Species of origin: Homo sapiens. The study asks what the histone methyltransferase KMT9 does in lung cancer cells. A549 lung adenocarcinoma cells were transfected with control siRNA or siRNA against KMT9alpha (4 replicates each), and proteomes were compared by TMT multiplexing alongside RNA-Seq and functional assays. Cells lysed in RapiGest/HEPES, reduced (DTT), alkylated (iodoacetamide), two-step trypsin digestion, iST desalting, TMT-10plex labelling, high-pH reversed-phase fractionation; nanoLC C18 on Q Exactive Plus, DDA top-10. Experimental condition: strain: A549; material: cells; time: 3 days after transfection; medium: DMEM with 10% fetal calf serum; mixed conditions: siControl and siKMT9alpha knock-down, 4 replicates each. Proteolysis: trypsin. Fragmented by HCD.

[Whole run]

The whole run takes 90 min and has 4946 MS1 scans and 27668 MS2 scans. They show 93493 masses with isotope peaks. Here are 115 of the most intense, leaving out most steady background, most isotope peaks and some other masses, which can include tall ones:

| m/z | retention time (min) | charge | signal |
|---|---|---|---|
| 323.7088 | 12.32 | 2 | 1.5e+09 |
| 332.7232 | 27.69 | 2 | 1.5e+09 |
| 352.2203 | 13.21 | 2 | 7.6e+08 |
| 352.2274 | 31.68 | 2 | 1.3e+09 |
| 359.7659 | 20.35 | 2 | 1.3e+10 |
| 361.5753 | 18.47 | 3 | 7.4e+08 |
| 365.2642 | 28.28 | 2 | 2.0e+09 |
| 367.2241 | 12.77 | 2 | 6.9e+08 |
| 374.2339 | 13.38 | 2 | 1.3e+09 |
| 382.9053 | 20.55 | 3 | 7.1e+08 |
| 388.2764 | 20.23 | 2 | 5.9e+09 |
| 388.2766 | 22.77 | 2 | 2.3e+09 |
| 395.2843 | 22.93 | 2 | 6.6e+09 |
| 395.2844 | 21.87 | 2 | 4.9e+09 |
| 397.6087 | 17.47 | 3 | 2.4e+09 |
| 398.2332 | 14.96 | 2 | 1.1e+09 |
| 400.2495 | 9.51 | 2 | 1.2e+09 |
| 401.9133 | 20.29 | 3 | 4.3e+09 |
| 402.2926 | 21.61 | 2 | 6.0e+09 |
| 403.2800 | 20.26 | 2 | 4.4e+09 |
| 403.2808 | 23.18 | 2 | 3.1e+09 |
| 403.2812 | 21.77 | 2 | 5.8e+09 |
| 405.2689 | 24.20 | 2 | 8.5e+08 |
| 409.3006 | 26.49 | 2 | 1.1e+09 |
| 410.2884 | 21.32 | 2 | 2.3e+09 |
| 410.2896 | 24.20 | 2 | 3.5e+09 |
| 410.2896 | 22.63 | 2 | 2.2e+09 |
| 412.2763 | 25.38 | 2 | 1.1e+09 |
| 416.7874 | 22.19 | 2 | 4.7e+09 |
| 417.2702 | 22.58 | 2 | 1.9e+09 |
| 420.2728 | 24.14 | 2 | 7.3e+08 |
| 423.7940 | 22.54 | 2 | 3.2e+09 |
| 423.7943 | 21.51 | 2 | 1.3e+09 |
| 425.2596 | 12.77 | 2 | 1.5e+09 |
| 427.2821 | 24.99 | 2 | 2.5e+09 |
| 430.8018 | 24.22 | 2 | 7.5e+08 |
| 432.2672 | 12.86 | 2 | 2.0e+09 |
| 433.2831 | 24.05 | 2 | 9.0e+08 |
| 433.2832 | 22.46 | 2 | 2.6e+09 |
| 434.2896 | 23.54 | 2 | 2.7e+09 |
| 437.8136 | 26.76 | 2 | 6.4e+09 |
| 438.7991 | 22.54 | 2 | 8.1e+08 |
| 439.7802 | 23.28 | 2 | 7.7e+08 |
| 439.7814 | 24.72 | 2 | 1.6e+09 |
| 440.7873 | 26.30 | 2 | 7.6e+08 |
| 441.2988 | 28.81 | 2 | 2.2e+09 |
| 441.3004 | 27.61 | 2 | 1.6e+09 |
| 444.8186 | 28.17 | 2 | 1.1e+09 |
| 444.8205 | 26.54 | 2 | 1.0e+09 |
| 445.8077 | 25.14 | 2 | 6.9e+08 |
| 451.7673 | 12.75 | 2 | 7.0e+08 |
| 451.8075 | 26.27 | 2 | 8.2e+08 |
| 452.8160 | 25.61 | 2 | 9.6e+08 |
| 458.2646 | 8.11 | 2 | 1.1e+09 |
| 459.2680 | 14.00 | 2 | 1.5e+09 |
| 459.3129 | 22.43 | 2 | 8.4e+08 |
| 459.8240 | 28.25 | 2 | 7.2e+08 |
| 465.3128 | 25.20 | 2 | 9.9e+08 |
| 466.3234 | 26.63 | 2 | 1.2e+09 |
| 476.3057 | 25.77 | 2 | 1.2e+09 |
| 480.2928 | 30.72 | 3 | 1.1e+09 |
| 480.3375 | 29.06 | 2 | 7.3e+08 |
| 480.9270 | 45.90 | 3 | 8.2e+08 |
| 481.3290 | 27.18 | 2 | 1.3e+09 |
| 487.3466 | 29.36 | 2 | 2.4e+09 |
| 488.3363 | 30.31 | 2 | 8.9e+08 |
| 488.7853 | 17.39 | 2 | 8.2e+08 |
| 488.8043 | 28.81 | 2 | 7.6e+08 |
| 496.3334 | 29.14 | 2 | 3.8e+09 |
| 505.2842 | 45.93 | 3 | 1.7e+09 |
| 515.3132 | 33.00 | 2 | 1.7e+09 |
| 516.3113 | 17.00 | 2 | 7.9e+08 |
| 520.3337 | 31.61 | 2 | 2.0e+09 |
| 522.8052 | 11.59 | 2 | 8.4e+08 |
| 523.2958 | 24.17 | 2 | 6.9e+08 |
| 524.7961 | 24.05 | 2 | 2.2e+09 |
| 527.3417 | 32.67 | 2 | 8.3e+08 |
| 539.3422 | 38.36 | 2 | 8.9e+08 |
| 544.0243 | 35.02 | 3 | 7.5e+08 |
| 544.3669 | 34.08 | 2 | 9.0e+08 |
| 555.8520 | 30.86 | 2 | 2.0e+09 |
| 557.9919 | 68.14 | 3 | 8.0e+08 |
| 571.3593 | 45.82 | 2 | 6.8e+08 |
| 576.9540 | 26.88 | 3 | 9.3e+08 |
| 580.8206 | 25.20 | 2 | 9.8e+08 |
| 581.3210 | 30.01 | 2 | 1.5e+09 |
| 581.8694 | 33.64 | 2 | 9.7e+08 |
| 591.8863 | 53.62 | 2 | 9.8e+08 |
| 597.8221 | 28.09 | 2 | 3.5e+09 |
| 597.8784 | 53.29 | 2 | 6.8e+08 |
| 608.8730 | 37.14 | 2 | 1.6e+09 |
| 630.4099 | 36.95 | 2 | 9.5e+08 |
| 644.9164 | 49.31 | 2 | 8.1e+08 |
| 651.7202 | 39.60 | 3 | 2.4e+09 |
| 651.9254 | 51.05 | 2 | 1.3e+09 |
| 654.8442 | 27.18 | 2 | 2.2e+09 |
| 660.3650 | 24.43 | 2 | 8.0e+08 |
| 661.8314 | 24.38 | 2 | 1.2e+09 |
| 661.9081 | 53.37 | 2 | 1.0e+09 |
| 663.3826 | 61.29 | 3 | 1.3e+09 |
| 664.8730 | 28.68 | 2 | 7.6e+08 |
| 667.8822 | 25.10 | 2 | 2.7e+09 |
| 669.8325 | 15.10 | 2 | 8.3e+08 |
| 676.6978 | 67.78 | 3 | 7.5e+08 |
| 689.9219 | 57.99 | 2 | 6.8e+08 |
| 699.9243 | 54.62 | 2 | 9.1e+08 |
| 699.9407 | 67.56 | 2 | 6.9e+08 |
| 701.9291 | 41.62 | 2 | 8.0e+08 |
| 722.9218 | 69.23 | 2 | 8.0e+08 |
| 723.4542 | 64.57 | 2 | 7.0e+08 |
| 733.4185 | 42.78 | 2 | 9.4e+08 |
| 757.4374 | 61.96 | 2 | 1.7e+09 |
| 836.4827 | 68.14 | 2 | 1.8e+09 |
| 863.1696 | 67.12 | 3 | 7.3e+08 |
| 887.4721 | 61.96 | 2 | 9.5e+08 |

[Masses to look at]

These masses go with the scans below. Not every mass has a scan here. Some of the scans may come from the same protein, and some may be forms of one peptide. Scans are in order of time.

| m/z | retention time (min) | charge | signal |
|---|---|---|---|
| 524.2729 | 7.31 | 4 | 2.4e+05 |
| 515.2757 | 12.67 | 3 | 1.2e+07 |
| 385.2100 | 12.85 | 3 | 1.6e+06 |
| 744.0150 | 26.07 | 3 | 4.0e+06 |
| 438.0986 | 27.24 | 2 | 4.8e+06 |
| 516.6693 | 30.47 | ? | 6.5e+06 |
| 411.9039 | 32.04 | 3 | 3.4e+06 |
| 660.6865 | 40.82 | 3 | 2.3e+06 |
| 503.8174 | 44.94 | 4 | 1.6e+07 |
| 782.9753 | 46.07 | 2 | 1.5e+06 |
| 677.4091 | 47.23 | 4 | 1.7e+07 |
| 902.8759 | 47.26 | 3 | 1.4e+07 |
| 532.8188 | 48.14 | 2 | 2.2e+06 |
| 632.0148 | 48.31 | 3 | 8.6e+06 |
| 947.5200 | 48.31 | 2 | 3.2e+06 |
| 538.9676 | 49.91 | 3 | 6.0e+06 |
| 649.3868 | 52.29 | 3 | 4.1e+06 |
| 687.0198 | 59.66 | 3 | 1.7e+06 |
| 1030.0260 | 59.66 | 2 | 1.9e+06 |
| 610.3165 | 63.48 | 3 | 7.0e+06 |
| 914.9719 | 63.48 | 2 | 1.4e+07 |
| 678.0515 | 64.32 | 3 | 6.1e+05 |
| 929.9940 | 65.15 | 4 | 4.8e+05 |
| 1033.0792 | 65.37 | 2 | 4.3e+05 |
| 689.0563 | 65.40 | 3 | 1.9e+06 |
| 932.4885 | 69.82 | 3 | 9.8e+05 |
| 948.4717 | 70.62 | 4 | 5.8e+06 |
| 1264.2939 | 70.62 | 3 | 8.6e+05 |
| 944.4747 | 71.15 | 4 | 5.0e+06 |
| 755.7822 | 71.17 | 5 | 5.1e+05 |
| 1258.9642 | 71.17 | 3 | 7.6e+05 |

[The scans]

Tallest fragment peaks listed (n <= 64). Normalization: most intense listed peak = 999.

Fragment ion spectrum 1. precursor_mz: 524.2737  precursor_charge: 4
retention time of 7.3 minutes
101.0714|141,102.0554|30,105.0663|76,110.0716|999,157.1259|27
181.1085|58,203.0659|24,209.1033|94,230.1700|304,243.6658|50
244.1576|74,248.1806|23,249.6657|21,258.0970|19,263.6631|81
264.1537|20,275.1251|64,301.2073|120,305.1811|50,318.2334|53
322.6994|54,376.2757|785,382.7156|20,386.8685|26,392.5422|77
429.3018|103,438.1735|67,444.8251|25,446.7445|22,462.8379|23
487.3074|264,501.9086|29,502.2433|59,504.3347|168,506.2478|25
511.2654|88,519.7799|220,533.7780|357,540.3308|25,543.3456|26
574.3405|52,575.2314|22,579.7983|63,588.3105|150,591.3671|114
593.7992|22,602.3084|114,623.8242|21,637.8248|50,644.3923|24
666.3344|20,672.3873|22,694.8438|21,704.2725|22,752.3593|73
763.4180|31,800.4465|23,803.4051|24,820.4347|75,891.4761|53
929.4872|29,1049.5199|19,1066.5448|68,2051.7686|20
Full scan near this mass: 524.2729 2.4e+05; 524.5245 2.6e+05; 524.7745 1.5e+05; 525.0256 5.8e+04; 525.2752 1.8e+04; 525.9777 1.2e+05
Plausible peptides:
* AK[TMT6plex]NEQEHHAGGDSQK[TMT6plex], probability 99%
Fragment matches: 101.07 (imm(Q)), 102.06 (imm(E)), 110.07 (imm(H)), 181.11 (internal HA-CO), 203.07 (internal DS), 209.10 (internal HA), 230.17 (whole tag), 244.16 (y2-NH3++), 263.66 (b3-NH3++), 275.13 (internal HH), 376.28 (y1), 429.30 (b2), 487.31 (y2-NH3), 501.91 (b12+++), 504.33 (y2), 533.78 (b7++), 543.35 (b3), 574.34 (y3-NH3), 591.37 (y3), 593.80 (b8-NH3++), 602.31 (b8++), 637.82 (b9++), 644.39 (a4), 666.33 (b10++), 672.39 (b4), 694.84 (b11++), 752.36 (b12++), 763.42 (y5), 800.45 (b5), 803.41 (y6-NH3), 820.43 (y6), 891.48 (y7), 929.49 (b6), 1049.52 (b7-NH3), 1066.54 (b7)

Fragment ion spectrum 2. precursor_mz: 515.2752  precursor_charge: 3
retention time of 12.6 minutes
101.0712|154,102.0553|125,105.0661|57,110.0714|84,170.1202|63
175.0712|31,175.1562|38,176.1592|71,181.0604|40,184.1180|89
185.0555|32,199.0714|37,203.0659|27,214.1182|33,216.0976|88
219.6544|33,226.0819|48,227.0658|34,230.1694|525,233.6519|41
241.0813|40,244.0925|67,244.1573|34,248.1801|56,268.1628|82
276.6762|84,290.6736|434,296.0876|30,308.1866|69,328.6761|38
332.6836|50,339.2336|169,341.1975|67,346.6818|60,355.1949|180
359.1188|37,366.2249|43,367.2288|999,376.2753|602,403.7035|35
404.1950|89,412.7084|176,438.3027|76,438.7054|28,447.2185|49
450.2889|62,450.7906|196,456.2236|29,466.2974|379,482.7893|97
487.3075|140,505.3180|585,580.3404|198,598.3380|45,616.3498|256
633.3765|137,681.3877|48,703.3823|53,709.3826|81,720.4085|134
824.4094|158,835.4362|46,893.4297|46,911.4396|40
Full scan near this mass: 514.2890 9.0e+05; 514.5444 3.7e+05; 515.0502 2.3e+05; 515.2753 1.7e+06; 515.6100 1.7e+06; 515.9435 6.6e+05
Plausible peptides:
* [TMT6plex]-HVNEDSQEK[TMT6plex], probability 99%
Fragment matches: 101.07 (imm(Q)), 102.06 (imm(E)), 110.07 (imm(H)), 175.07 (internal DS-CO), 184.12 (b1++), 185.06 (internal DS-H2O), 203.07 (internal DS), 214.12 (internal VN), 216.10 (internal SQ), 226.08 (internal NE-H2O), 230.17 (whole tag), 233.65 (b2++), 244.09 (internal NE), 244.16 (y2-H2O++), 290.67 (b3++), 308.19 (y3-H2O++), 339.23 (a1), 346.68 (b4-NH3++), 355.19 (b4++), 359.12 (internal NED), 367.23 (b1), 376.28 (y1), 403.70 (b5-H2O++), 404.20 (b5-NH3++), 412.71 (b5++), 438.30 (a2), 447.22 (b6-H2O++), 456.22 (b6++), 466.30 (b2), 487.31 (y2-H2O), 505.32 (y2), 580.34 (b3), 616.35 (y3-NH3), 633.38 (y3), 681.39 (a4), 703.38 (y4-NH3), 709.38 (b4), 720.41 (y4), 824.41 (b5), 835.44 (y5), 893.43 (b6-H2O), 911.44 (b6)

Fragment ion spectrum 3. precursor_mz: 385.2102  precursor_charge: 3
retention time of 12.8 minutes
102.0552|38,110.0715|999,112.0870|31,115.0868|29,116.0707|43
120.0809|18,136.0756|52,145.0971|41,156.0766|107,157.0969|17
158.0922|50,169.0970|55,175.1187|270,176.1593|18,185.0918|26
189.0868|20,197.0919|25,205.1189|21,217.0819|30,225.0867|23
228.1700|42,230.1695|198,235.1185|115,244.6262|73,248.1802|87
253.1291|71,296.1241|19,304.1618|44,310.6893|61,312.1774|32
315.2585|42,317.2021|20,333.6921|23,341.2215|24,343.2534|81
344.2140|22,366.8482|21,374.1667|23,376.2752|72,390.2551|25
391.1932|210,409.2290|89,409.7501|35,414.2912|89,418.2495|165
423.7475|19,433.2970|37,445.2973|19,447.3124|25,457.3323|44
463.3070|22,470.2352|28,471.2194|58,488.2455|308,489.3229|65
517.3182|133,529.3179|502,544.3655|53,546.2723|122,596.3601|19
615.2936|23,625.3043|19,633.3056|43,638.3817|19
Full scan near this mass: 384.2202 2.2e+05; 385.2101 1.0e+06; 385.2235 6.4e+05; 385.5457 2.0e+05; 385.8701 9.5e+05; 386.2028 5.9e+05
Plausible peptides:
* [TMT6plex]-LADHPSER, probability 99%
Fragment matches: 102.06 (imm(E)), 110.07 (imm(H)), 112.09 (imm(R-NH3)), 157.10 (internal PS-CO), 158.09 (y1-NH3), 175.12 (y1), 185.09 (internal PS), 189.09 (internal SE-CO), 217.08 (internal SE), 230.17 (whole tag), 235.12 (internal HP), 244.63 (y4++), 304.16 (y2), 315.26 (a1), 333.69 (b4++), 343.25 (b1), 374.17 (y3-NH3), 391.19 (y3), 414.29 (b2), 470.24 (y4-H2O), 471.22 (y4-NH3), 488.25 (y4), 529.32 (b3), 625.30 (y5)

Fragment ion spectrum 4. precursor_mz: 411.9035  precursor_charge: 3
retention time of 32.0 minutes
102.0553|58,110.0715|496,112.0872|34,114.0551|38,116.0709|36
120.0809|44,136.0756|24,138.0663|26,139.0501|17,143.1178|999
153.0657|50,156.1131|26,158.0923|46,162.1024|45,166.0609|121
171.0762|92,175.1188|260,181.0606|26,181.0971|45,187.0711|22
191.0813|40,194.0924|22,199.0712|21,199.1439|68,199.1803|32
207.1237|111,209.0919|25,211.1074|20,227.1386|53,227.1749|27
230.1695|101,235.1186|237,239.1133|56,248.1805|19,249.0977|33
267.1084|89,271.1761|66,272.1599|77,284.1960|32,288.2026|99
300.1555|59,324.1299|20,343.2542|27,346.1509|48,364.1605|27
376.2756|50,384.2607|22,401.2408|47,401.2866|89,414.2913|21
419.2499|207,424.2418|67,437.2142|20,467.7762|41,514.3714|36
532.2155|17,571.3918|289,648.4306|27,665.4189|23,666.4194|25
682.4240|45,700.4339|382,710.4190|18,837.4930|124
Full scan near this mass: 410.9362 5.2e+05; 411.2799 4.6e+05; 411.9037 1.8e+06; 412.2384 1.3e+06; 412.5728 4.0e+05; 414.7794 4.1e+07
Plausible peptides: no peptide assigned

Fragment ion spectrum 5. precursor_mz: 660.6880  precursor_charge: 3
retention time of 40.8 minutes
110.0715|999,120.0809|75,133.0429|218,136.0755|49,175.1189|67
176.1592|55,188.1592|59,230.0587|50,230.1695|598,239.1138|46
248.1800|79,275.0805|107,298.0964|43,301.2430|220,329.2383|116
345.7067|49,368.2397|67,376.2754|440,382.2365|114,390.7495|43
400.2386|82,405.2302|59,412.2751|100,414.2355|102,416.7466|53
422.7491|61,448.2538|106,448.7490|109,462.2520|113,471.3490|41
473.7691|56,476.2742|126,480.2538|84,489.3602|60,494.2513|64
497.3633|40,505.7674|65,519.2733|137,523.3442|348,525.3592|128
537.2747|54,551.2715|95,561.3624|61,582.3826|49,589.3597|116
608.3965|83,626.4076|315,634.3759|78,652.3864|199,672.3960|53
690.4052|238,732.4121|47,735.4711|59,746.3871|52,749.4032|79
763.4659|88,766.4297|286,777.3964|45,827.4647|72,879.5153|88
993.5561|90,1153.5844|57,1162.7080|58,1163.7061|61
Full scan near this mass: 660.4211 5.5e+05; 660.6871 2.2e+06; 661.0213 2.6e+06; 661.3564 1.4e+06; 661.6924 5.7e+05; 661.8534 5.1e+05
Plausible peptides:
* [TMT6plex]-VM[Oxidation]ITHC[Carbamidomethyl]NLNEFK[TMT6plex], probability 99%
Fragment matches: 110.07 (imm(H)), 120.08 (imm(F)), 133.04 (imm(C(cam))), 230.17 (whole tag), 239.11 (internal TH), 275.08 (internal C[Carbamidomethyl]N), 298.10 (internal HC[Carbamidomethyl]), 301.24 (a1), 329.24 (b1), 376.28 (y1), 405.23 (b5-H2O++), 412.28 (b2-CH4SO), 414.24 (b5++), 476.27 (b2), 494.25 (b6++), 523.34 (y2), 525.36 (b3-CH4SO), 551.27 (b7++), 561.36 (a3), 589.36 (b3), 626.41 (b4-CH4SO), 634.38 (y3-H2O), 652.39 (y3), 672.40 (b4-H2O), 690.41 (b4), 749.40 (y4-NH3), 763.47 (b5-CH4SO), 766.43 (y4), 827.46 (b5), 879.52 (y5), 993.56 (y6), 1153.58 (y7)

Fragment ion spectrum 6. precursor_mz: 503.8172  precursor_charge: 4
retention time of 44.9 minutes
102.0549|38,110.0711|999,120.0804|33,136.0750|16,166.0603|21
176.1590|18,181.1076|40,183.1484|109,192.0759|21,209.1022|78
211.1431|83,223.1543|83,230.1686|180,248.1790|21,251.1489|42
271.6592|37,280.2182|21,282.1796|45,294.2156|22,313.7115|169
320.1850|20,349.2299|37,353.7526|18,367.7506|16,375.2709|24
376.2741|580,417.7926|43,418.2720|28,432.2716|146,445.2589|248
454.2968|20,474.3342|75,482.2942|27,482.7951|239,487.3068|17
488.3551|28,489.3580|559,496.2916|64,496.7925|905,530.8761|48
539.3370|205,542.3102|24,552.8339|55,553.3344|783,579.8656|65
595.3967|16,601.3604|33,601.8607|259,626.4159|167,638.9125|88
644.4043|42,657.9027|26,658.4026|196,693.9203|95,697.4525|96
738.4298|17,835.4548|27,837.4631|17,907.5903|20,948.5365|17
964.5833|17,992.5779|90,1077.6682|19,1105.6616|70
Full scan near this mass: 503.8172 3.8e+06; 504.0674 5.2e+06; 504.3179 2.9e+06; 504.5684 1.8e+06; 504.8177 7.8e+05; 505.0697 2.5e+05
Plausible peptides:
* [TMT6plex]-K[TMT6plex]FEEIPIAHIK[TMT6plex], probability 99%
Fragment matches: 102.05 (imm(E)), 110.07 (imm(H)), 120.08 (imm(F)), 181.11 (internal AH-CO), 183.15 (internal IP-CO), 209.10 (internal AH), 211.14 (internal IP), 223.15 (internal HI-CO), 230.17 (whole tag), 251.15 (internal HI), 282.18 (internal PIA), 294.22 (b1++), 313.71 (y3++), 349.23 (y4++), 367.75 (b2++), 376.27 (y1), 432.27 (b3++), 454.30 (y6++), 489.36 (y2), 496.79 (b4++), 553.33 (b5++), 601.86 (b6++), 626.42 (y3), 658.40 (b7++), 693.92 (b8++), 697.45 (y4), 907.59 (y6), 964.58 (a4), 992.58 (b4), 1077.67 (a5), 1105.66 (b5)

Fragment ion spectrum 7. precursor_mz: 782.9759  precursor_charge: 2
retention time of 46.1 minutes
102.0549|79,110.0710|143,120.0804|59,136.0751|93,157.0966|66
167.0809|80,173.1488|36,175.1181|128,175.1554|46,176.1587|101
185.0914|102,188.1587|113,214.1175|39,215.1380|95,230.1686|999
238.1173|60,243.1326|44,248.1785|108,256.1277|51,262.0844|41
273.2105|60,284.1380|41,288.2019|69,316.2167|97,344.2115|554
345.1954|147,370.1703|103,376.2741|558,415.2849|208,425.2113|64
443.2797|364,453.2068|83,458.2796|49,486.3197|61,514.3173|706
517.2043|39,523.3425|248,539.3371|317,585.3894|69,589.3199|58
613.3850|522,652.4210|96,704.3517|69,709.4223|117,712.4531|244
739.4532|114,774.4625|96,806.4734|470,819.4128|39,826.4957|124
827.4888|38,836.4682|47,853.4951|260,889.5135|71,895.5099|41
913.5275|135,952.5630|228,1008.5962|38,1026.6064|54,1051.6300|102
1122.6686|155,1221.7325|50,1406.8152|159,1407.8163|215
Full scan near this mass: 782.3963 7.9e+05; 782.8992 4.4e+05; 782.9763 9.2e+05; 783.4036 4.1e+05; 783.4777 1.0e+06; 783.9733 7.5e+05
Plausible peptides:
* [TMT6plex]-NVAVVNSLYK[TMT6plex], probability 99%
Fragment matches: 136.08 (imm(Y)), 214.12 (internal VN), 230.17 (whole tag), 316.22 (a1), 344.21 (b1), 376.27 (y1), 415.28 (a2), 443.28 (b2), 486.32 (a3), 514.32 (b3), 539.34 (y2), 585.39 (a4), 613.39 (b4), 652.42 (y3), 712.45 (b5), 739.45 (y4), 774.46 (prec-NH3++), 826.50 (b6), 836.47 (y5-NH3), 853.50 (y5), 895.51 (b7-H2O), 913.53 (b7), 952.56 (y6), 1008.60 (b8-H2O), 1026.61 (b8), 1051.63 (y7), 1122.67 (y8), 1221.73 (y9)

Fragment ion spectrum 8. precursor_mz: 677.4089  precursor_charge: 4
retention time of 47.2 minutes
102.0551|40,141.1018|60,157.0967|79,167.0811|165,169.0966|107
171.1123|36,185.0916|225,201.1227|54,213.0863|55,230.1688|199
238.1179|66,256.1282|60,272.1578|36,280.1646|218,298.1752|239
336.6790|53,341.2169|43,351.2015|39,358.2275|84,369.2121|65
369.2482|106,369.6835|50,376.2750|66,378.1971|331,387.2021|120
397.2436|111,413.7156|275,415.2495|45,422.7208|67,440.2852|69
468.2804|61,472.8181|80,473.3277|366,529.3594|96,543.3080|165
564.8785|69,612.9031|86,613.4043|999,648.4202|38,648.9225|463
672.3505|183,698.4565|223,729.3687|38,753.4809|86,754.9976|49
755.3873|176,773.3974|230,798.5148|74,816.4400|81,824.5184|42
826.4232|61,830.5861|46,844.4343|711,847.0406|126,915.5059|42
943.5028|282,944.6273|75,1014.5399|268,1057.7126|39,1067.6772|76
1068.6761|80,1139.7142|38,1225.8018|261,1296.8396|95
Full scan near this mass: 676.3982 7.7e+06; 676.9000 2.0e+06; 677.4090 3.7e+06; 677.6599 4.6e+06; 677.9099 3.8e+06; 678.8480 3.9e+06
Plausible peptides:
* [TMT6plex]-QGQETAVAPSLVAPALNK[TMT6plex]PK[TMT6plex], probability 99%
Fragment matches: 102.06 (imm(E)), 141.10 (internal AP-CO), 157.10 (internal PS-CO), 167.08 (internal PS-H2O), 169.10 (internal AP), 171.11 (internal AV), 185.09 (internal PS), 201.12 (internal SL), 230.17 (whole tag), 238.12 (internal APS-H2O), 256.13 (internal APS), 272.16 (internal TAV), 280.16 (internal PSL-H2O), 298.18 (internal PSL), 358.23 (b1), 369.21 (internal APSL), 376.28 (y1), 397.24 (b2-H2O), 415.25 (b2), 468.28 (internal PSLVA), 472.82 (y4++), 473.33 (y2), 529.36 (y5++), 543.31 (b3), 564.88 (y6++), 613.40 (y7++), 648.92 (y8++), 672.35 (b4), 698.46 (y9++), 753.48 (internal PALNK[TMT6plex]), 755.00 (y10++), 755.39 (b5-H2O), 773.40 (b5), 798.51 (y11++), 816.44 (a6), 826.42 (b6-H2O), 830.59 (y3), 844.43 (b6), 847.04 (y12++), 915.51 (a7), 943.50 (b7), 944.63 (y4), 1014.54 (b8), 1057.71 (y5), 1225.80 (y7), 1296.84 (y8)

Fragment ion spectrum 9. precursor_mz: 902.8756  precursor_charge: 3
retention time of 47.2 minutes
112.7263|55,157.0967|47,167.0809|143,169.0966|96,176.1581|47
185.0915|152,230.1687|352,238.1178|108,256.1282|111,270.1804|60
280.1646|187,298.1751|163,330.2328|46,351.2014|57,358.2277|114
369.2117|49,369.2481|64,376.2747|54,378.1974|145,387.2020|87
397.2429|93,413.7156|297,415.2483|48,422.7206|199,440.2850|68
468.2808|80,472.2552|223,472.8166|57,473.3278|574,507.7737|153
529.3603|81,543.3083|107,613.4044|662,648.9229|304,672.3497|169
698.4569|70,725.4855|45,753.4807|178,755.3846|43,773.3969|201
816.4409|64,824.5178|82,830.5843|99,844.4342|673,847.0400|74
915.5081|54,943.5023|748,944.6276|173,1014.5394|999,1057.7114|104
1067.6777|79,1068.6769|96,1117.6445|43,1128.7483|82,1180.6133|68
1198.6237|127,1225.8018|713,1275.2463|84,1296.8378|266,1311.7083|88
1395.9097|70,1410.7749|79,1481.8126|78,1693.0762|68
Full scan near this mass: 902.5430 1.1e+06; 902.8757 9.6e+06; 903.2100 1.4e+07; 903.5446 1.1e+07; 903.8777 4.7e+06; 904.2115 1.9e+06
The same neutral mass as scan 8, in a different charge state and at about the same time. Shared peaks include scan 8's y5, y5++, y7, y7++, y8, y8++, y9++ and y12++.
Plausible peptides:
* [TMT6plex]-QGQETAVAPSLVAPALNK[TMT6plex]PK[TMT6plex], probability 99%
Fragment matches: 157.10 (internal PS-CO), 167.08 (internal PS-H2O), 169.10 (internal AP), 185.09 (internal PS), 230.17 (whole tag), 238.12 (internal APS-H2O), 256.13 (internal APS), 280.16 (internal PSL-H2O), 298.18 (internal PSL), 330.23 (a1), 358.23 (b1), 369.21 (internal APSL), 376.27 (y1), 397.24 (b2-H2O), 415.25 (b2), 468.28 (internal PSLVA), 472.82 (y4++), 473.33 (y2), 529.36 (y5++), 543.31 (b3), 613.40 (y7++), 648.92 (y8++), 672.35 (b4), 698.46 (y9++), 753.48 (internal PALNK[TMT6plex]), 755.38 (b5-H2O), 773.40 (b5), 816.44 (a6), 830.58 (y3), 844.43 (b6), 847.04 (y12++), 915.51 (a7), 943.50 (b7), 944.63 (y4), 1014.54 (b8), 1057.71 (y5), 1117.64 (b18++), 1128.75 (y6), 1180.61 (b10-H2O), 1198.62 (b10), 1225.80 (y7), 1296.84 (y8), 1311.71 (b11), 1395.91 (y9), 1410.77 (b12), 1481.81 (b13), 1693.08 (y12)

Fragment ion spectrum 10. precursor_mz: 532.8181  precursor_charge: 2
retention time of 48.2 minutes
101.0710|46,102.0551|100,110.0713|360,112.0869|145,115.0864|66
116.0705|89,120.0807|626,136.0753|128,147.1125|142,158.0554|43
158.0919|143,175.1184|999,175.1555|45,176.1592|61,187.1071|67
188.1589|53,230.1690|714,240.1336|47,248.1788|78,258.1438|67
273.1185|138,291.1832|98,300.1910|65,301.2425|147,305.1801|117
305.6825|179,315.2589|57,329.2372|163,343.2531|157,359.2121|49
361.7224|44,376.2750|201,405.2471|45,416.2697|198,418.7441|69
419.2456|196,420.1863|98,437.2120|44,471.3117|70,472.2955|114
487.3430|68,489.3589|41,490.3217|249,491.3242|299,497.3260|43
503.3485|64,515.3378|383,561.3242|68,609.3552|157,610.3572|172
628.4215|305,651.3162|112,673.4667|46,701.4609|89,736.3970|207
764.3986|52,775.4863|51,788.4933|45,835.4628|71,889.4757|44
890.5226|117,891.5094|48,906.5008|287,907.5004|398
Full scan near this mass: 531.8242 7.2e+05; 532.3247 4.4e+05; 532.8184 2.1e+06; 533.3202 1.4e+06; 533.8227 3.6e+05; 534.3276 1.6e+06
Plausible peptides:
* [TMT6plex]-VSVLFDR, probability 99%
Fragment matches: 112.09 (imm(R-NH3)), 120.08 (imm(F)), 158.09 (y1-NH3), 175.12 (y1), 230.17 (whole tag), 273.12 (y2-NH3), 300.19 (internal SVL), 301.24 (a1), 329.24 (b1), 416.27 (b2), 420.19 (y3-NH3), 437.21 (y3), 487.34 (a3), 497.33 (b3-H2O), 515.34 (b3), 628.42 (b4), 736.40 (y6), 775.49 (b5), 890.52 (b6)

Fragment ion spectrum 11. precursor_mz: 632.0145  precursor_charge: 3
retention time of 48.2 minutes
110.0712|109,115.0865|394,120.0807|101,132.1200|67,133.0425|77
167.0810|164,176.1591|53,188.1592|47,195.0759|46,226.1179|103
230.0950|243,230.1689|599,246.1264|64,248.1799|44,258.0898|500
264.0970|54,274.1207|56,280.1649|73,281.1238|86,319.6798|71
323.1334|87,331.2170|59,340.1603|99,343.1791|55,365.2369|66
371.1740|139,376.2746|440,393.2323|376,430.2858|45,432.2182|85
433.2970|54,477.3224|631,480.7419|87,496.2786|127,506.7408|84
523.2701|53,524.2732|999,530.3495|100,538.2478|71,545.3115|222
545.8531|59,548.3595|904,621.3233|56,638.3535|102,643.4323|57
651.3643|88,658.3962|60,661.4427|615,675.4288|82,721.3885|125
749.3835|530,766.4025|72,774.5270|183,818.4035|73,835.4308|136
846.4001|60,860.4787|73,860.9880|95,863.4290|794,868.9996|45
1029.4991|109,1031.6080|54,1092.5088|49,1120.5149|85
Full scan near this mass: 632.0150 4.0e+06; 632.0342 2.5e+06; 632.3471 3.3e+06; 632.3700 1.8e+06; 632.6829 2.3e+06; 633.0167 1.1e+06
Plausible peptides:
* [TMT6plex]-YMPQNPC[Carbamidomethyl]IIATK[TMT6plex], probability 99%
Fragment matches: 133.04 (imm(C(cam))), 226.12 (internal PQ), 230.10 (internal PC[Carbamidomethyl]-CO), 230.17 (whole tag), 246.13 (internal C[Carbamidomethyl]I-CO), 258.09 (internal PC[Carbamidomethyl]), 274.12 (internal C[Carbamidomethyl]I), 340.16 (internal PQN), 365.24 (a1), 371.17 (internal PC[Carbamidomethyl]I), 376.27 (y1), 393.23 (b1), 477.32 (y2), 496.28 (a2), 524.27 (b2), 530.35 (y3-H2O), 548.36 (y3), 621.32 (b3), 643.43 (y4-H2O), 661.44 (y4), 721.39 (a4), 749.38 (b4), 774.53 (y5), 835.43 (a5), 846.40 (b5-NH3), 863.43 (b5), 1031.61 (y7), 1092.51 (a7), 1120.51 (b7)

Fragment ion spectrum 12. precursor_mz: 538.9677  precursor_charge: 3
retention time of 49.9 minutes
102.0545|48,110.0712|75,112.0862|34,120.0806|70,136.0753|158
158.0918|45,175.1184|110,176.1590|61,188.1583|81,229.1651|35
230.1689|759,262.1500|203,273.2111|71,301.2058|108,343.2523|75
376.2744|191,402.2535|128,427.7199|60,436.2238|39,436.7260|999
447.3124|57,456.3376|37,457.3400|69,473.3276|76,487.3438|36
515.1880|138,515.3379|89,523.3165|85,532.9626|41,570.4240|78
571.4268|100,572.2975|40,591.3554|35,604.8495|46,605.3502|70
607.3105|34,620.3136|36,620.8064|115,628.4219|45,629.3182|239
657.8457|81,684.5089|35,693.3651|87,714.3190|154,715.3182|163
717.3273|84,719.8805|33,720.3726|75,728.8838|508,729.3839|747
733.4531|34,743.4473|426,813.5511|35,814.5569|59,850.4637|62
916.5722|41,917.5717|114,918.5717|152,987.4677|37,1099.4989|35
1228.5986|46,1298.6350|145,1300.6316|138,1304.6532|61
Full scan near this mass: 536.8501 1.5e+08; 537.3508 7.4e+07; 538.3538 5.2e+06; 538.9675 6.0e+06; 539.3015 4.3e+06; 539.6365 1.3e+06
Plausible peptides:
* [TMT6plex]-ATILDLSC[Carbamidomethyl]NK[TMT6plex] with a sodium ion in place of a proton (+21.982 Da); the site is not settled, probability 40%
* something unlisted, probability 60%
Fragment matches: 230.17 (whole tag), 273.21 (a1), 301.21 (b1), 376.27 (y1), 402.25 (b2), 487.34 (a3), 515.34 (b3), 532.96 (prec-H2O+++), 628.42 (b4), 657.85 (y9++), 850.46 (y5), 987.47 (y6)

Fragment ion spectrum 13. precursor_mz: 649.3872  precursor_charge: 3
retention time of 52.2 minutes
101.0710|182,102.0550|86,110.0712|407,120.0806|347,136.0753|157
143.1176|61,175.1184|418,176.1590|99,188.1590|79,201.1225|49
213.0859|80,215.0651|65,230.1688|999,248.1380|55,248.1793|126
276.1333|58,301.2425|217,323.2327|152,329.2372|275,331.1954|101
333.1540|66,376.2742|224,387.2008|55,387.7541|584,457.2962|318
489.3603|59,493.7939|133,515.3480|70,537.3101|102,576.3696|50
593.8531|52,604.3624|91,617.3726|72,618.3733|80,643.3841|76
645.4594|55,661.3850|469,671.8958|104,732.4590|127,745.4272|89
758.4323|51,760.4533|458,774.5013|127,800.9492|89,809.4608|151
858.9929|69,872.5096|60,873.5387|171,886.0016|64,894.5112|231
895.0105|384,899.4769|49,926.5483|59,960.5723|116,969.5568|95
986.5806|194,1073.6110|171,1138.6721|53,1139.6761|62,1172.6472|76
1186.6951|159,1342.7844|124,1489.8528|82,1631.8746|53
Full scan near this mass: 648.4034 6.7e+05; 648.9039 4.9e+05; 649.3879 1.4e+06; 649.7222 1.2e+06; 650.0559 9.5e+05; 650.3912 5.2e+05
Plausible peptides:
* [TMT6plex]-VQFGVLSPDELK[TMT6plex]R, probability 99%
Fragment matches: 101.07 (imm(Q)), 102.06 (imm(E)), 120.08 (imm(F)), 175.12 (y1), 201.12 (internal LS), 213.09 (internal PD), 230.17 (whole tag), 248.14 (internal QF-CO), 276.13 (internal QF), 301.24 (a1), 323.23 (y3++), 329.24 (b1), 333.15 (internal QFG), 387.75 (y4++), 457.30 (b2), 493.79 (y6++), 515.35 (y2-NH3), 537.31 (y7++), 576.37 (a3), 593.85 (y8++), 604.36 (b3), 643.38 (y9++), 645.46 (y3), 661.39 (b4), 671.90 (y10++), 732.46 (a5), 745.43 (y11++), 760.45 (b5), 774.50 (y4), 800.95 (y12-NH3++), 809.46 (y12++), 872.51 (y5-NH3), 873.54 (b6), 960.57 (b7), 969.56 (y6-NH3), 986.58 (y6), 1073.61 (y7), 1172.65 (b9), 1186.70 (y8), 1342.78 (y10), 1489.85 (y11)

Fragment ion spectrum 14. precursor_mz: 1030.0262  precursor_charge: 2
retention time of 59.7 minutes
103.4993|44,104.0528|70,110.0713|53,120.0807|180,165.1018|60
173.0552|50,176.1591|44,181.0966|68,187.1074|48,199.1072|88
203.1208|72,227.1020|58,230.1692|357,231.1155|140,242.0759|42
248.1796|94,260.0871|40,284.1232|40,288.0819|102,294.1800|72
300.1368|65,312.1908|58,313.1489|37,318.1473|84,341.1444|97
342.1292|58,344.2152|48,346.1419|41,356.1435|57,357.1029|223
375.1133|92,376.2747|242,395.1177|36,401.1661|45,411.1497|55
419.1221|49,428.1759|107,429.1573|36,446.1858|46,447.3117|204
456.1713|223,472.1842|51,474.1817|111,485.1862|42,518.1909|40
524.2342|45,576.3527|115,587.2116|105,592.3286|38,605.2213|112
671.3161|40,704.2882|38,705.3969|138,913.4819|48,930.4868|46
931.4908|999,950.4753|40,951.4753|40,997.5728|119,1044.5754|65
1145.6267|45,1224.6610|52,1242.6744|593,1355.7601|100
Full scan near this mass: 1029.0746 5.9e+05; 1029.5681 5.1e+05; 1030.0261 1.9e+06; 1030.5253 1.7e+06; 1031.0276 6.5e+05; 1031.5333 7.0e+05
Plausible peptides:
* DGDSVMVLPTIPEEEAK[TMT6plex], probability 99%
Fragment matches: 104.05 (imm(M)), 173.06 (b2), 181.10 (internal PT-H2O), 187.11 (internal SV), 199.11 (internal PT), 203.12 (internal VM-CO), 227.10 (internal PE), 230.17 (whole tag), 231.12 (internal VM), 260.09 (a3), 288.08 (b3), 294.18 (internal LPT-H2O), 300.14 (internal SVM-H2O), 312.19 (internal LPT), 318.15 (internal SVM), 356.14 (internal PEE), 357.10 (b4-H2O), 375.11 (b4), 376.27 (y1), 446.19 (a5), 447.31 (y2), 456.17 (b5-H2O), 474.18 (b5), 485.19 (internal PEEE), 576.35 (y3), 587.21 (b6-H2O), 605.22 (b6), 704.29 (b7), 705.40 (y4), 913.48 (y6-H2O), 931.49 (y6), 1044.58 (y7), 1145.63 (y8), 1224.66 (y9-H2O), 1242.67 (y9), 1355.76 (y10)

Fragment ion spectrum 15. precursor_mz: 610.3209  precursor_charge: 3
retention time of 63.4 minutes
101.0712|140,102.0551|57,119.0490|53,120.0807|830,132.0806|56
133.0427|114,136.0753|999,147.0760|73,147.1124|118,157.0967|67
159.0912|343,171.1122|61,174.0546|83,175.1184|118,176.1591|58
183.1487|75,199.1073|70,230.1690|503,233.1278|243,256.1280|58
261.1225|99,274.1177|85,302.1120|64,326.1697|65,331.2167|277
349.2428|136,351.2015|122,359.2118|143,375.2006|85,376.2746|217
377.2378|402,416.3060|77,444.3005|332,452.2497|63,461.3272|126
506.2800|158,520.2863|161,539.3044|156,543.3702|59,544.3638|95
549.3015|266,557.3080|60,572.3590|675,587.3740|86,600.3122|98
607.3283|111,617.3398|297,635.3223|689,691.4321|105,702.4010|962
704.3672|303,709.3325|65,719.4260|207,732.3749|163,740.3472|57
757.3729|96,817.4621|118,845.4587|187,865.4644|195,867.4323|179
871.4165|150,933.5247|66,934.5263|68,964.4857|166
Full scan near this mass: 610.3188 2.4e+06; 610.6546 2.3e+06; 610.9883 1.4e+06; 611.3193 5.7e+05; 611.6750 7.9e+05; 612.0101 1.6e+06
Plausible peptides:
* [TMT6plex]-FPIDYPYSPPTFR, probability 99%
Fragment matches: 120.08 (imm(F)), 136.08 (imm(Y)), 175.12 (y1), 230.17 (whole tag), 326.17 (internal PID), 349.24 (a1), 377.24 (b1), 520.29 (y4), 587.37 (b3), 600.31 (y5-NH3), 617.34 (y5), 702.40 (b4), 704.37 (y6), 865.46 (b5), 867.43 (y7), 964.49 (y8)

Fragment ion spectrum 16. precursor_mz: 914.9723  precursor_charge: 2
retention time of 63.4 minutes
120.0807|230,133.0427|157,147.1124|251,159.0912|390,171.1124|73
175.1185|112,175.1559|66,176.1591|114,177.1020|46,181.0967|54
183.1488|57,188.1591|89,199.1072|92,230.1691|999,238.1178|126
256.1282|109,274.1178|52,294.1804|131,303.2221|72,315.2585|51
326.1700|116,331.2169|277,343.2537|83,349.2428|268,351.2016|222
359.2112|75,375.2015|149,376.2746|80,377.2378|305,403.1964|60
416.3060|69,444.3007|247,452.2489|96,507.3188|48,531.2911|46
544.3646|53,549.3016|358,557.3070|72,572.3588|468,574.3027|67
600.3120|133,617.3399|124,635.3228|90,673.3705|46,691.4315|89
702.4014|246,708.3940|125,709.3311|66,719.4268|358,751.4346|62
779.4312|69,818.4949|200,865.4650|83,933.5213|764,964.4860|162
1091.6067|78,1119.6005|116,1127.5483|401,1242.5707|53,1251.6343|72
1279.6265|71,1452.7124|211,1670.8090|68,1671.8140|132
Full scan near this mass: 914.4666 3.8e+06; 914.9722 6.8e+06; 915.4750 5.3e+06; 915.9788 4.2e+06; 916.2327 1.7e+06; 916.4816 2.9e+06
The same neutral mass as scan 15, in a different charge state and at about the same time. The peaks in common include scan 15's b1, b4, b5, y1, y5 and y8.
Plausible peptides:
* [TMT6plex]-FPIDYPYSPPTFR, probability 90%
Fragment matches: 120.08 (imm(F)), 175.12 (y1), 230.17 (whole tag), 326.17 (internal PID), 349.24 (a1), 377.24 (b1), 600.31 (y5-NH3), 617.34 (y5), 702.40 (b4), 865.47 (b5), 964.49 (y8), 1127.55 (y9), 1242.57 (y10), 1452.71 (y12)

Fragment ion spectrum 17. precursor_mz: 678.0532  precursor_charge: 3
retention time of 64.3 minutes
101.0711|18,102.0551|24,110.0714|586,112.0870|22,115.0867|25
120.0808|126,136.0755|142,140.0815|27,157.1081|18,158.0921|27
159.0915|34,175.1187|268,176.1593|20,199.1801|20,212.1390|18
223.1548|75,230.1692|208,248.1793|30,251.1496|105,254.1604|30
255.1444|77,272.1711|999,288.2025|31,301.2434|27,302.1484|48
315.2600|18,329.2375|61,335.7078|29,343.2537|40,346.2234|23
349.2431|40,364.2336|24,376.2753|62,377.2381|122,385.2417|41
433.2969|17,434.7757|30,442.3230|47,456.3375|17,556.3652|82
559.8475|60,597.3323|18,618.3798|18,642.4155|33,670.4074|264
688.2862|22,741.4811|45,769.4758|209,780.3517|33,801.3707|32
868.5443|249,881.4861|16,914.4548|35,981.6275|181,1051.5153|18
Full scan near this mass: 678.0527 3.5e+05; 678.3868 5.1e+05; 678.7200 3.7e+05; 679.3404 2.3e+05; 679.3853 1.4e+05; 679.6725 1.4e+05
Plausible peptides:
* [TMT6plex]-VLNNVVIHLLGDEDPR, probability 99%
Fragment matches: 102.06 (imm(E)), 110.07 (imm(H)), 112.09 (imm(R-NH3)), 157.11 (y1-H2O), 158.09 (y1-NH3), 175.12 (y1), 223.15 (internal IH-CO), 230.17 (whole tag), 251.15 (internal IH), 254.16 (y2-H2O), 255.14 (y2-NH3), 272.17 (y2), 301.24 (a1), 329.24 (b1), 364.23 (internal IHL), 442.32 (b2), 556.37 (b3), 559.85 (b8++), 642.42 (a4), 670.41 (b4), 688.29 (y6), 741.48 (a5), 769.48 (b5), 801.37 (y7), 868.54 (b6), 914.45 (y8), 981.63 (b7), 1051.52 (y9)

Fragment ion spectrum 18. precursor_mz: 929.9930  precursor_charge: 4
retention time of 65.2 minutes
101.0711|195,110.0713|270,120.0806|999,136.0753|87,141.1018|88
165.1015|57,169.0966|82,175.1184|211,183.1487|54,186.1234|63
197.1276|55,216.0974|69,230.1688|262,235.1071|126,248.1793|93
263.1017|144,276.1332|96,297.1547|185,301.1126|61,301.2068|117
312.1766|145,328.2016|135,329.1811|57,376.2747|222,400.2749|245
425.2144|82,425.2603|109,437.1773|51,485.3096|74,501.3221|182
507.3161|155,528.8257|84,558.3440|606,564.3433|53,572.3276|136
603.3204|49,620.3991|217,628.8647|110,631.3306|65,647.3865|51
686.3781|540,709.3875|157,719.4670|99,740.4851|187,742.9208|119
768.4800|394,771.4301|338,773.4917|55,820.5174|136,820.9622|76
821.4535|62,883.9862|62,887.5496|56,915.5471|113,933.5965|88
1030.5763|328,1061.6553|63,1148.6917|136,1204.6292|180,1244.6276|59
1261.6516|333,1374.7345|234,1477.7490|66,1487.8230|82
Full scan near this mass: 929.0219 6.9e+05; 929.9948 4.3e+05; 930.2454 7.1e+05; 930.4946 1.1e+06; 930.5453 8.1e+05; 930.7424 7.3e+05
Plausible peptides:
* [TMT6plex]-AVTGPLFDFQGDPAQQGGTLILGPGNNIHFIHR, probability 99%
Fragment matches: 101.07 (imm(Q)), 110.07 (imm(H)), 120.08 (imm(F)), 141.10 (internal PA-CO), 169.10 (internal PA), 175.12 (y1), 216.10 (internal GGT), 230.17 (whole tag), 235.11 (internal FD-CO), 263.10 (internal FD), 276.13 (internal FQ), 297.15 (internal PAQ), 301.11 (internal QGD), 301.21 (b1), 312.18 (y2), 329.18 (internal GGTL), 400.27 (b2), 425.21 (internal PAQQ), 425.26 (y3), 501.32 (b3), 558.34 (b4), 572.33 (y4), 631.33 (y11++), 709.39 (y5), 740.49 (a6), 768.48 (b6), 887.55 (a7), 915.55 (b7), 1030.58 (b8), 1204.63 (y10), 1244.63 (y11-NH3), 1261.65 (y11), 1374.73 (y12), 1477.75 (b12), 1487.82 (y13)
Probable co-eluting peptide: [TMT6plex]-K[TMT6plex]GEPVSAEDLGVSGALTVLMK[TMT6plex]/3 at m/z 930.21, with 376.27 (y1), 507.32 (y2), 620.40 (y3), 719.47 (y4), 773.49 (b3), 820.52 (y5), 933.60 (y6), 1061.66 (y8), 1148.69 (y9)

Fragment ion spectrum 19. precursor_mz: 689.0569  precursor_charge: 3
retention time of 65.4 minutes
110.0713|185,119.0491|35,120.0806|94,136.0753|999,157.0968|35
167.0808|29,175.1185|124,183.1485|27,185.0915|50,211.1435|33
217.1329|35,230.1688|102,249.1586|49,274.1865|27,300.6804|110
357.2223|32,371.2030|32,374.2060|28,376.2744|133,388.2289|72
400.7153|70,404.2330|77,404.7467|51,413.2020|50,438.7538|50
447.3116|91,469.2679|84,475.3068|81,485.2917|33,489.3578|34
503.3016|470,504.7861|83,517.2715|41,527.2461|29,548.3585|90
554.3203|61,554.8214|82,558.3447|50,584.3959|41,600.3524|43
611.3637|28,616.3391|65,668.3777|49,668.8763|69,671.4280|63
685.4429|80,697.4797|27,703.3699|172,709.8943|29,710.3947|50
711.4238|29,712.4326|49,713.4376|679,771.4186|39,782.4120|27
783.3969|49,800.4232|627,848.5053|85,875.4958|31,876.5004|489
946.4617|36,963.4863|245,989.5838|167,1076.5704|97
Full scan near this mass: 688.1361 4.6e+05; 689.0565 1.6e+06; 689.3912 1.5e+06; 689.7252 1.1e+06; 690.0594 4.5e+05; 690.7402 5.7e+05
Plausible peptides:
* [TMT6plex]-SSVPLYLIYPSVENVR, probability 99%
Fragment matches: 136.08 (imm(Y)), 157.10 (internal PS-CO), 167.08 (internal PS-H2O), 175.12 (y1), 183.15 (internal PL-CO), 185.09 (internal PS), 211.14 (internal PL), 230.17 (whole tag), 274.19 (y2), 371.20 (y3-NH3), 374.21 (internal PLY), 388.23 (y3), 400.72 (y7++), 404.23 (b2), 413.20 (internal PSVE), 475.31 (a3), 485.29 (b3-H2O), 503.30 (b3), 517.27 (y4), 527.25 (internal PSVEN), 600.35 (b4), 616.34 (y5), 685.44 (a5), 703.37 (y6), 713.44 (b5), 782.41 (y7-H2O), 783.40 (y7-NH3), 800.42 (y7), 848.51 (a6), 876.50 (b6), 946.46 (y8-NH3), 963.49 (y8), 989.58 (b7), 1076.57 (y9)

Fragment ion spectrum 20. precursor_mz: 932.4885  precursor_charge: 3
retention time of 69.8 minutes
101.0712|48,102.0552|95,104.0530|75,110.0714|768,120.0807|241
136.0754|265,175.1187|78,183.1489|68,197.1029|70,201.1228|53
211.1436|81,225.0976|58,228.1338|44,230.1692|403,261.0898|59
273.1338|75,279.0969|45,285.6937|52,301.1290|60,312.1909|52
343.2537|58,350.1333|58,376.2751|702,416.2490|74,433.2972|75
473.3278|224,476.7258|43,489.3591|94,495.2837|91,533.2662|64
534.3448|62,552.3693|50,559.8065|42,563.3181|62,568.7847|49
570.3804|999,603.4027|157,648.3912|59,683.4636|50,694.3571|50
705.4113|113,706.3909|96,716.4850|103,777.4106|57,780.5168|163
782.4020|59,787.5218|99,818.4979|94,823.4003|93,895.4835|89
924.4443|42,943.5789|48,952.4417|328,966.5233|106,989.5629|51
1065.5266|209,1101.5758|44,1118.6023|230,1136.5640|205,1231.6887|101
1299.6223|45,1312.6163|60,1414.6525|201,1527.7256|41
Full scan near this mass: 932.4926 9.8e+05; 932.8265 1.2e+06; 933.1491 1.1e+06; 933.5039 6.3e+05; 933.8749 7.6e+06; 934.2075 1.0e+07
Plausible peptides:
* [TMT6plex]-WFMEEIAYDITSHYPLPPK[TMT6plex], probability 99%
Fragment matches: 102.06 (imm(E)), 104.05 (imm(M)), 110.07 (imm(H)), 120.08 (imm(F)), 136.08 (imm(Y)), 183.15 (internal PL-CO), 197.10 (internal SH-CO), 211.14 (internal PL), 225.10 (internal SH), 230.17 (whole tag), 261.09 (internal ME), 273.13 (internal HY-CO), 279.10 (internal YD), 285.69 (y3++), 301.13 (internal HY), 350.13 (internal AYD), 376.28 (y1), 416.25 (b1), 473.33 (y2), 552.37 (y3-H2O), 563.32 (b2), 570.38 (y3), 683.46 (y4), 694.36 (b3), 780.52 (y5), 823.40 (b4), 924.44 (a5), 943.58 (y6), 952.44 (b5), 1065.53 (b6), 1136.56 (b7), 1299.62 (b8), 1414.65 (b9), 1527.73 (b10)

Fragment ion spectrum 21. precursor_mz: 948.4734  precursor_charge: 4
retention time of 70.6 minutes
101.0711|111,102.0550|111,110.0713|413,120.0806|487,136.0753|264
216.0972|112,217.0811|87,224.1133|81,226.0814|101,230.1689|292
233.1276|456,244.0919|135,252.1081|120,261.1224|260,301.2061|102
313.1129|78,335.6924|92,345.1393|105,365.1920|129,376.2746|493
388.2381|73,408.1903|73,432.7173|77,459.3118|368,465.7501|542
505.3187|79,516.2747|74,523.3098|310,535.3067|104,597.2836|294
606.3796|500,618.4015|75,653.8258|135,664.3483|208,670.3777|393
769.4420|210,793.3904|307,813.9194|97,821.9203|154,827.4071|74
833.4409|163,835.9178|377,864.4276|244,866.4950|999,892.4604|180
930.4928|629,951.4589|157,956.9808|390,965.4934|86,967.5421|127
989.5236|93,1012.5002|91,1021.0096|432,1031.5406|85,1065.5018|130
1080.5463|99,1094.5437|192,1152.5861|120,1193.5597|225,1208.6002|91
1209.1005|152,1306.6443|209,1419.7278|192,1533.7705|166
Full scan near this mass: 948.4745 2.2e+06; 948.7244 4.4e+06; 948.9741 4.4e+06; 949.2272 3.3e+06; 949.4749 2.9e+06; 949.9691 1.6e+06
Plausible peptides:
* [TMT6plex]-ASFEEASNQLINHIEQFLDTNETPYFM[Oxidation]K[TMT6plex], probability 99%
Fragment matches: 101.07 (imm(Q)), 102.06 (imm(E)), 110.07 (imm(H)), 120.08 (imm(F)), 136.08 (imm(Y)), 216.10 (internal TN), 217.08 (internal DT), 224.11 (internal NH-CO), 226.08 (internal NE-H2O), 230.17 (whole tag), 233.13 (internal PY-CO), 244.09 (internal NE), 252.11 (internal NH), 261.12 (internal PY), 301.21 (b1), 335.69 (y3++), 345.14 (internal TNE), 365.19 (internal INH), 376.27 (y1), 388.24 (b2), 408.19 (internal PYF), 459.31 (y2-CH4SO), 465.75 (y5++), 516.27 (y6++), 523.31 (y2), 535.31 (b3), 606.38 (y3-CH4SO), 664.35 (b4), 670.38 (y3), 769.44 (y4-CH4SO), 793.39 (b5), 827.41 (b13-NH3++), 833.44 (y4), 835.92 (b13++), 864.43 (b6), 866.50 (y5-CH4SO), 892.46 (b14++), 930.49 (y5), 951.46 (b7), 956.98 (b15++), 967.54 (y6-CH4SO), 1012.50 (b16-NH3++), 1021.01 (b16++), 1031.54 (y6), 1065.50 (b8), 1094.54 (b17++), 1193.56 (b9), 1208.60 (b19++), 1209.10 (b19++ iso1), 1306.64 (b10), 1419.73 (b11), 1533.77 (b12)

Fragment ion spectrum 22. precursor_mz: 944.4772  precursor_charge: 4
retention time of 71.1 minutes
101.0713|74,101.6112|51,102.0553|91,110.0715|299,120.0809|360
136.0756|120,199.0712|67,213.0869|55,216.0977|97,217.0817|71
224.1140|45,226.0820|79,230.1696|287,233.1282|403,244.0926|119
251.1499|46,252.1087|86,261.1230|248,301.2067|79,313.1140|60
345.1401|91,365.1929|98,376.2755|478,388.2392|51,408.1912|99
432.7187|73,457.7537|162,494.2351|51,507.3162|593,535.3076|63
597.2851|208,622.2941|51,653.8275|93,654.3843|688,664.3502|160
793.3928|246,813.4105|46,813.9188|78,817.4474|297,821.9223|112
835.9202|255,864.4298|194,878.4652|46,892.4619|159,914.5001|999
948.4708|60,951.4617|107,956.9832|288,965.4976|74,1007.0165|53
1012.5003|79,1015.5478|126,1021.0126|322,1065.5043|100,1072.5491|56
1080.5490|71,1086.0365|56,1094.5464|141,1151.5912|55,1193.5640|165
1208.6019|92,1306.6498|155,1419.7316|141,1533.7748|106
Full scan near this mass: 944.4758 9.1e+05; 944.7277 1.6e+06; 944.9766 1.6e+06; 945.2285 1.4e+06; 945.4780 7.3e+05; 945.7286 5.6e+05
Relative to scan 21, the neutral mass is about 15.98 Da lighter. Shared peaks include scan 21's b12, b13++, b14++, b15++, b16++, b17++, b19++ and y1. Moved by the same mass, divided by the ion's charge: that scan's y2 to 507.32, y3 to 654.38, y4 to 817.45, y5 to 914.50, y5++ to 457.75.
Plausible peptides:
* [TMT6plex]-ASFEEASNQLINHIEQFLDTNETPYFMK[TMT6plex], probability 99%
Fragment matches: 101.07 (imm(Q)), 102.06 (imm(E)), 110.07 (imm(H)), 120.08 (imm(F)), 136.08 (imm(Y)), 199.07 (internal DT-H2O), 216.10 (internal TN), 217.08 (internal DT), 224.11 (internal NH-CO), 226.08 (internal NE-H2O), 230.17 (whole tag), 233.13 (internal PY-CO), 244.09 (internal NE), 251.15 (internal HI), 252.11 (internal NH), 261.12 (internal PY), 301.21 (b1), 345.14 (internal TNE), 365.19 (internal INH), 376.28 (y1), 388.24 (b2), 408.19 (internal PYF), 457.75 (y5++), 494.24 (internal NHIE), 507.32 (y2), 535.31 (b3), 654.38 (y3), 664.35 (b4), 793.39 (b5), 817.45 (y4), 835.92 (b13++), 864.43 (b6), 892.46 (b14++), 914.50 (y5), 948.47 (b15-NH3++), 951.46 (b7), 956.98 (b15++), 1012.50 (b16-NH3++), 1015.55 (y6), 1021.01 (b16++), 1065.50 (b8), 1086.04 (b17-NH3++), 1094.55 (b17++), 1193.56 (b9), 1208.60 (b19++), 1306.65 (b10), 1419.73 (b11), 1533.77 (b12)

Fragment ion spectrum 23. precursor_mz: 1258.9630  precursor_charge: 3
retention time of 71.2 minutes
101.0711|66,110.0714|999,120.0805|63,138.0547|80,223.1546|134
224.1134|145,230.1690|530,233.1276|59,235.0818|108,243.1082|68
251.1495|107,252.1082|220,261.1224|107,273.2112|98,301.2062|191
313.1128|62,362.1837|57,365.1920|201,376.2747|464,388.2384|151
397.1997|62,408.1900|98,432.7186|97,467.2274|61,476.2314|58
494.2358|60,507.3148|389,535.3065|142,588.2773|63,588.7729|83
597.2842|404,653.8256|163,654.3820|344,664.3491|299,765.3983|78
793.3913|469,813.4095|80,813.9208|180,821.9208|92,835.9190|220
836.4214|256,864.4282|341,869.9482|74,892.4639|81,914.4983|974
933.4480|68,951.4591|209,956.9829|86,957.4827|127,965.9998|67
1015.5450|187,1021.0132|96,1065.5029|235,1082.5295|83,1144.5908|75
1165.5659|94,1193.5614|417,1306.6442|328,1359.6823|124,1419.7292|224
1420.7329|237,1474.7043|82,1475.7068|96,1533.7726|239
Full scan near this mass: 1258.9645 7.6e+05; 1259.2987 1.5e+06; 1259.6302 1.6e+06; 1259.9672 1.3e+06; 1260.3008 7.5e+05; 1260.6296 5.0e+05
Same neutral mass as scan 22, at another charge and at about the same time. Recurring here: that scan's b14++, b15++, b16++, y1, y2, y3, y5 and y6.
Plausible peptides:
* [TMT6plex]-ASFEEASNQLINHIEQFLDTNETPYFMK[TMT6plex], probability 99%
Fragment matches: 101.07 (imm(Q)), 110.07 (imm(H)), 120.08 (imm(F)), 223.15 (internal HI-CO), 224.11 (internal NH-CO), 230.17 (whole tag), 233.13 (internal PY-CO), 243.11 (internal NQ), 251.15 (internal HI), 252.11 (internal NH), 261.12 (internal PY), 273.21 (a1), 301.21 (b1), 365.19 (internal INH), 376.27 (y1), 388.24 (b2), 408.19 (internal PYF), 494.24 (internal NHIE), 507.31 (y2), 535.31 (b3), 654.38 (y3), 664.35 (b4), 765.40 (a5), 793.39 (b5), 835.92 (b13++), 836.42 (b13++ iso1), 864.43 (b6), 892.46 (b14++), 914.50 (y5), 933.45 (b7-H2O), 951.46 (b7), 956.98 (b15++), 957.48 (b15++ iso1), 1015.55 (y6), 1021.01 (b16++), 1065.50 (b8), 1144.59 (y7), 1165.57 (a9), 1193.56 (b9), 1306.64 (b10), 1359.68 (y9), 1419.73 (b11), 1420.73 (b11 iso1), 1474.70 (y10), 1475.71 (y10 iso1), 1533.77 (b12)

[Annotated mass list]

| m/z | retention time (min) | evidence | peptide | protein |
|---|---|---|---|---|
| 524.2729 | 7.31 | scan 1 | AK[TMT6plex]NEQEHHAGGDSQK[TMT6plex] | GALNT7 |
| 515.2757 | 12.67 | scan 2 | [TMT6plex]-HVNEDSQEK[TMT6plex] | POLR2A |
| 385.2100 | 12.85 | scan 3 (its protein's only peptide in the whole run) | [TMT6plex]-LADHPSER | MIDEAS (rests on one peptide) |
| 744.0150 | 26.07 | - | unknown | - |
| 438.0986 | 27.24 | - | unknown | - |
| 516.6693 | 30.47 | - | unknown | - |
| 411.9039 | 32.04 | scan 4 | unknown | - |
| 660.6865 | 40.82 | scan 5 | [TMT6plex]-VM[Oxidation]ITHC[Carbamidomethyl]NLNEFK[TMT6plex] | GALNT7 |
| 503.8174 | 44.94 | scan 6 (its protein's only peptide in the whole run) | [TMT6plex]-K[TMT6plex]FEEIPIAHIK[TMT6plex] | MRPS11 (rests on one peptide) |
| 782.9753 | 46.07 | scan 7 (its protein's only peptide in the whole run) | [TMT6plex]-NVAVVNSLYK[TMT6plex] | COG5 (rests on one peptide) |
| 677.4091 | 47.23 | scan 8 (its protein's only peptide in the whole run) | [TMT6plex]-QGQETAVAPSLVAPALNK[TMT6plex]PK[TMT6plex] | MAPRE1 (rests on one peptide) |
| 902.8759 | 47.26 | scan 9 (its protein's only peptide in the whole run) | [TMT6plex]-QGQETAVAPSLVAPALNK[TMT6plex]PK[TMT6plex] | MAPRE1 (rests on one peptide) |
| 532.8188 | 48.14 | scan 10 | [TMT6plex]-VSVLFDR | HTT |
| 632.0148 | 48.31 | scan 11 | [TMT6plex]-YMPQNPC[Carbamidomethyl]IIATK[TMT6plex] | RBBP4 |
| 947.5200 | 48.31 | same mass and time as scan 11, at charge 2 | [TMT6plex]-YMPQNPC[Carbamidomethyl]IIATK[TMT6plex] | RBBP4 |
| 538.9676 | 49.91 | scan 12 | [TMT6plex]-ATILDLSC[Carbamidomethyl]NK[TMT6plex] plus a sodium ion in place of a proton (+21.982 Da), site not determined (only a guess) | LRRC59, if the peptide is right |
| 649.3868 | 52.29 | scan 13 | [TMT6plex]-VQFGVLSPDELK[TMT6plex]R | POLR2A |
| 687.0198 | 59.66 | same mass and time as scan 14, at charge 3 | DGDSVMVLPTIPEEEAK[TMT6plex] | PRDX6 |
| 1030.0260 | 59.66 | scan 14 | DGDSVMVLPTIPEEEAK[TMT6plex] | PRDX6 |
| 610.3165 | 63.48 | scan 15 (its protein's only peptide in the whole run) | [TMT6plex]-FPIDYPYSPPTFR | UBE2R2 (rests on one peptide) |
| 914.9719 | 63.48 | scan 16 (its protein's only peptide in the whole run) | [TMT6plex]-FPIDYPYSPPTFR | UBE2R2 (rests on one peptide) |
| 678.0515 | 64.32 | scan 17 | [TMT6plex]-VLNNVVIHLLGDEDPR | HTT |
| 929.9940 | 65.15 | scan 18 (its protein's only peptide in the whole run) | [TMT6plex]-AVTGPLFDFQGDPAQQGGTLILGPGNNIHFIHR | PRXL2C (rests on one peptide) |
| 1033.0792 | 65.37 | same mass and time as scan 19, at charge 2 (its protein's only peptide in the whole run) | [TMT6plex]-SSVPLYLIYPSVENVR | TDP1 (rests on one peptide) |
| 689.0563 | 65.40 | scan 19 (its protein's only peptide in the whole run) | [TMT6plex]-SSVPLYLIYPSVENVR | TDP1 (rests on one peptide) |
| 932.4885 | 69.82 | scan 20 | [TMT6plex]-WFMEEIAYDITSHYPLPPK[TMT6plex] | GALNT7 |
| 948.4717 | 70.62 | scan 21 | [TMT6plex]-ASFEEASNQLINHIEQFLDTNETPYFM[Oxidation]K[TMT6plex] | XRCC5 |
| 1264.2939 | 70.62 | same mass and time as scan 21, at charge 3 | [TMT6plex]-ASFEEASNQLINHIEQFLDTNETPYFM[Oxidation]K[TMT6plex] | XRCC5 |
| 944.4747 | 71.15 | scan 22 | [TMT6plex]-ASFEEASNQLINHIEQFLDTNETPYFMK[TMT6plex] | XRCC5 |
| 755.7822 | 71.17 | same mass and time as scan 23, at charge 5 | [TMT6plex]-ASFEEASNQLINHIEQFLDTNETPYFMK[TMT6plex] | XRCC5 |
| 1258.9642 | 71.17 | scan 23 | [TMT6plex]-ASFEEASNQLINHIEQFLDTNETPYFMK[TMT6plex] | XRCC5 |

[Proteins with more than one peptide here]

- Scans 1, 5 and 20: 3 peptides of N-acetylgalactosaminyltransferase 7 (GALNT7, Q86SF2). These scans cover residues 91-105, 512-530 and 595-606 of its 657 residues.
- Scans 2 and 13: 2 peptides of DNA-directed RNA polymerase II subunit RPB1 (POLR2A, P24928). These scans cover residues 21-33 and 204-212 of its 1970 residues.
- Scans 10 and 17: 2 peptides of Huntingtin (HTT, P42858). These scans cover residues 907-922 and 2958-2964 of its 3142 residues.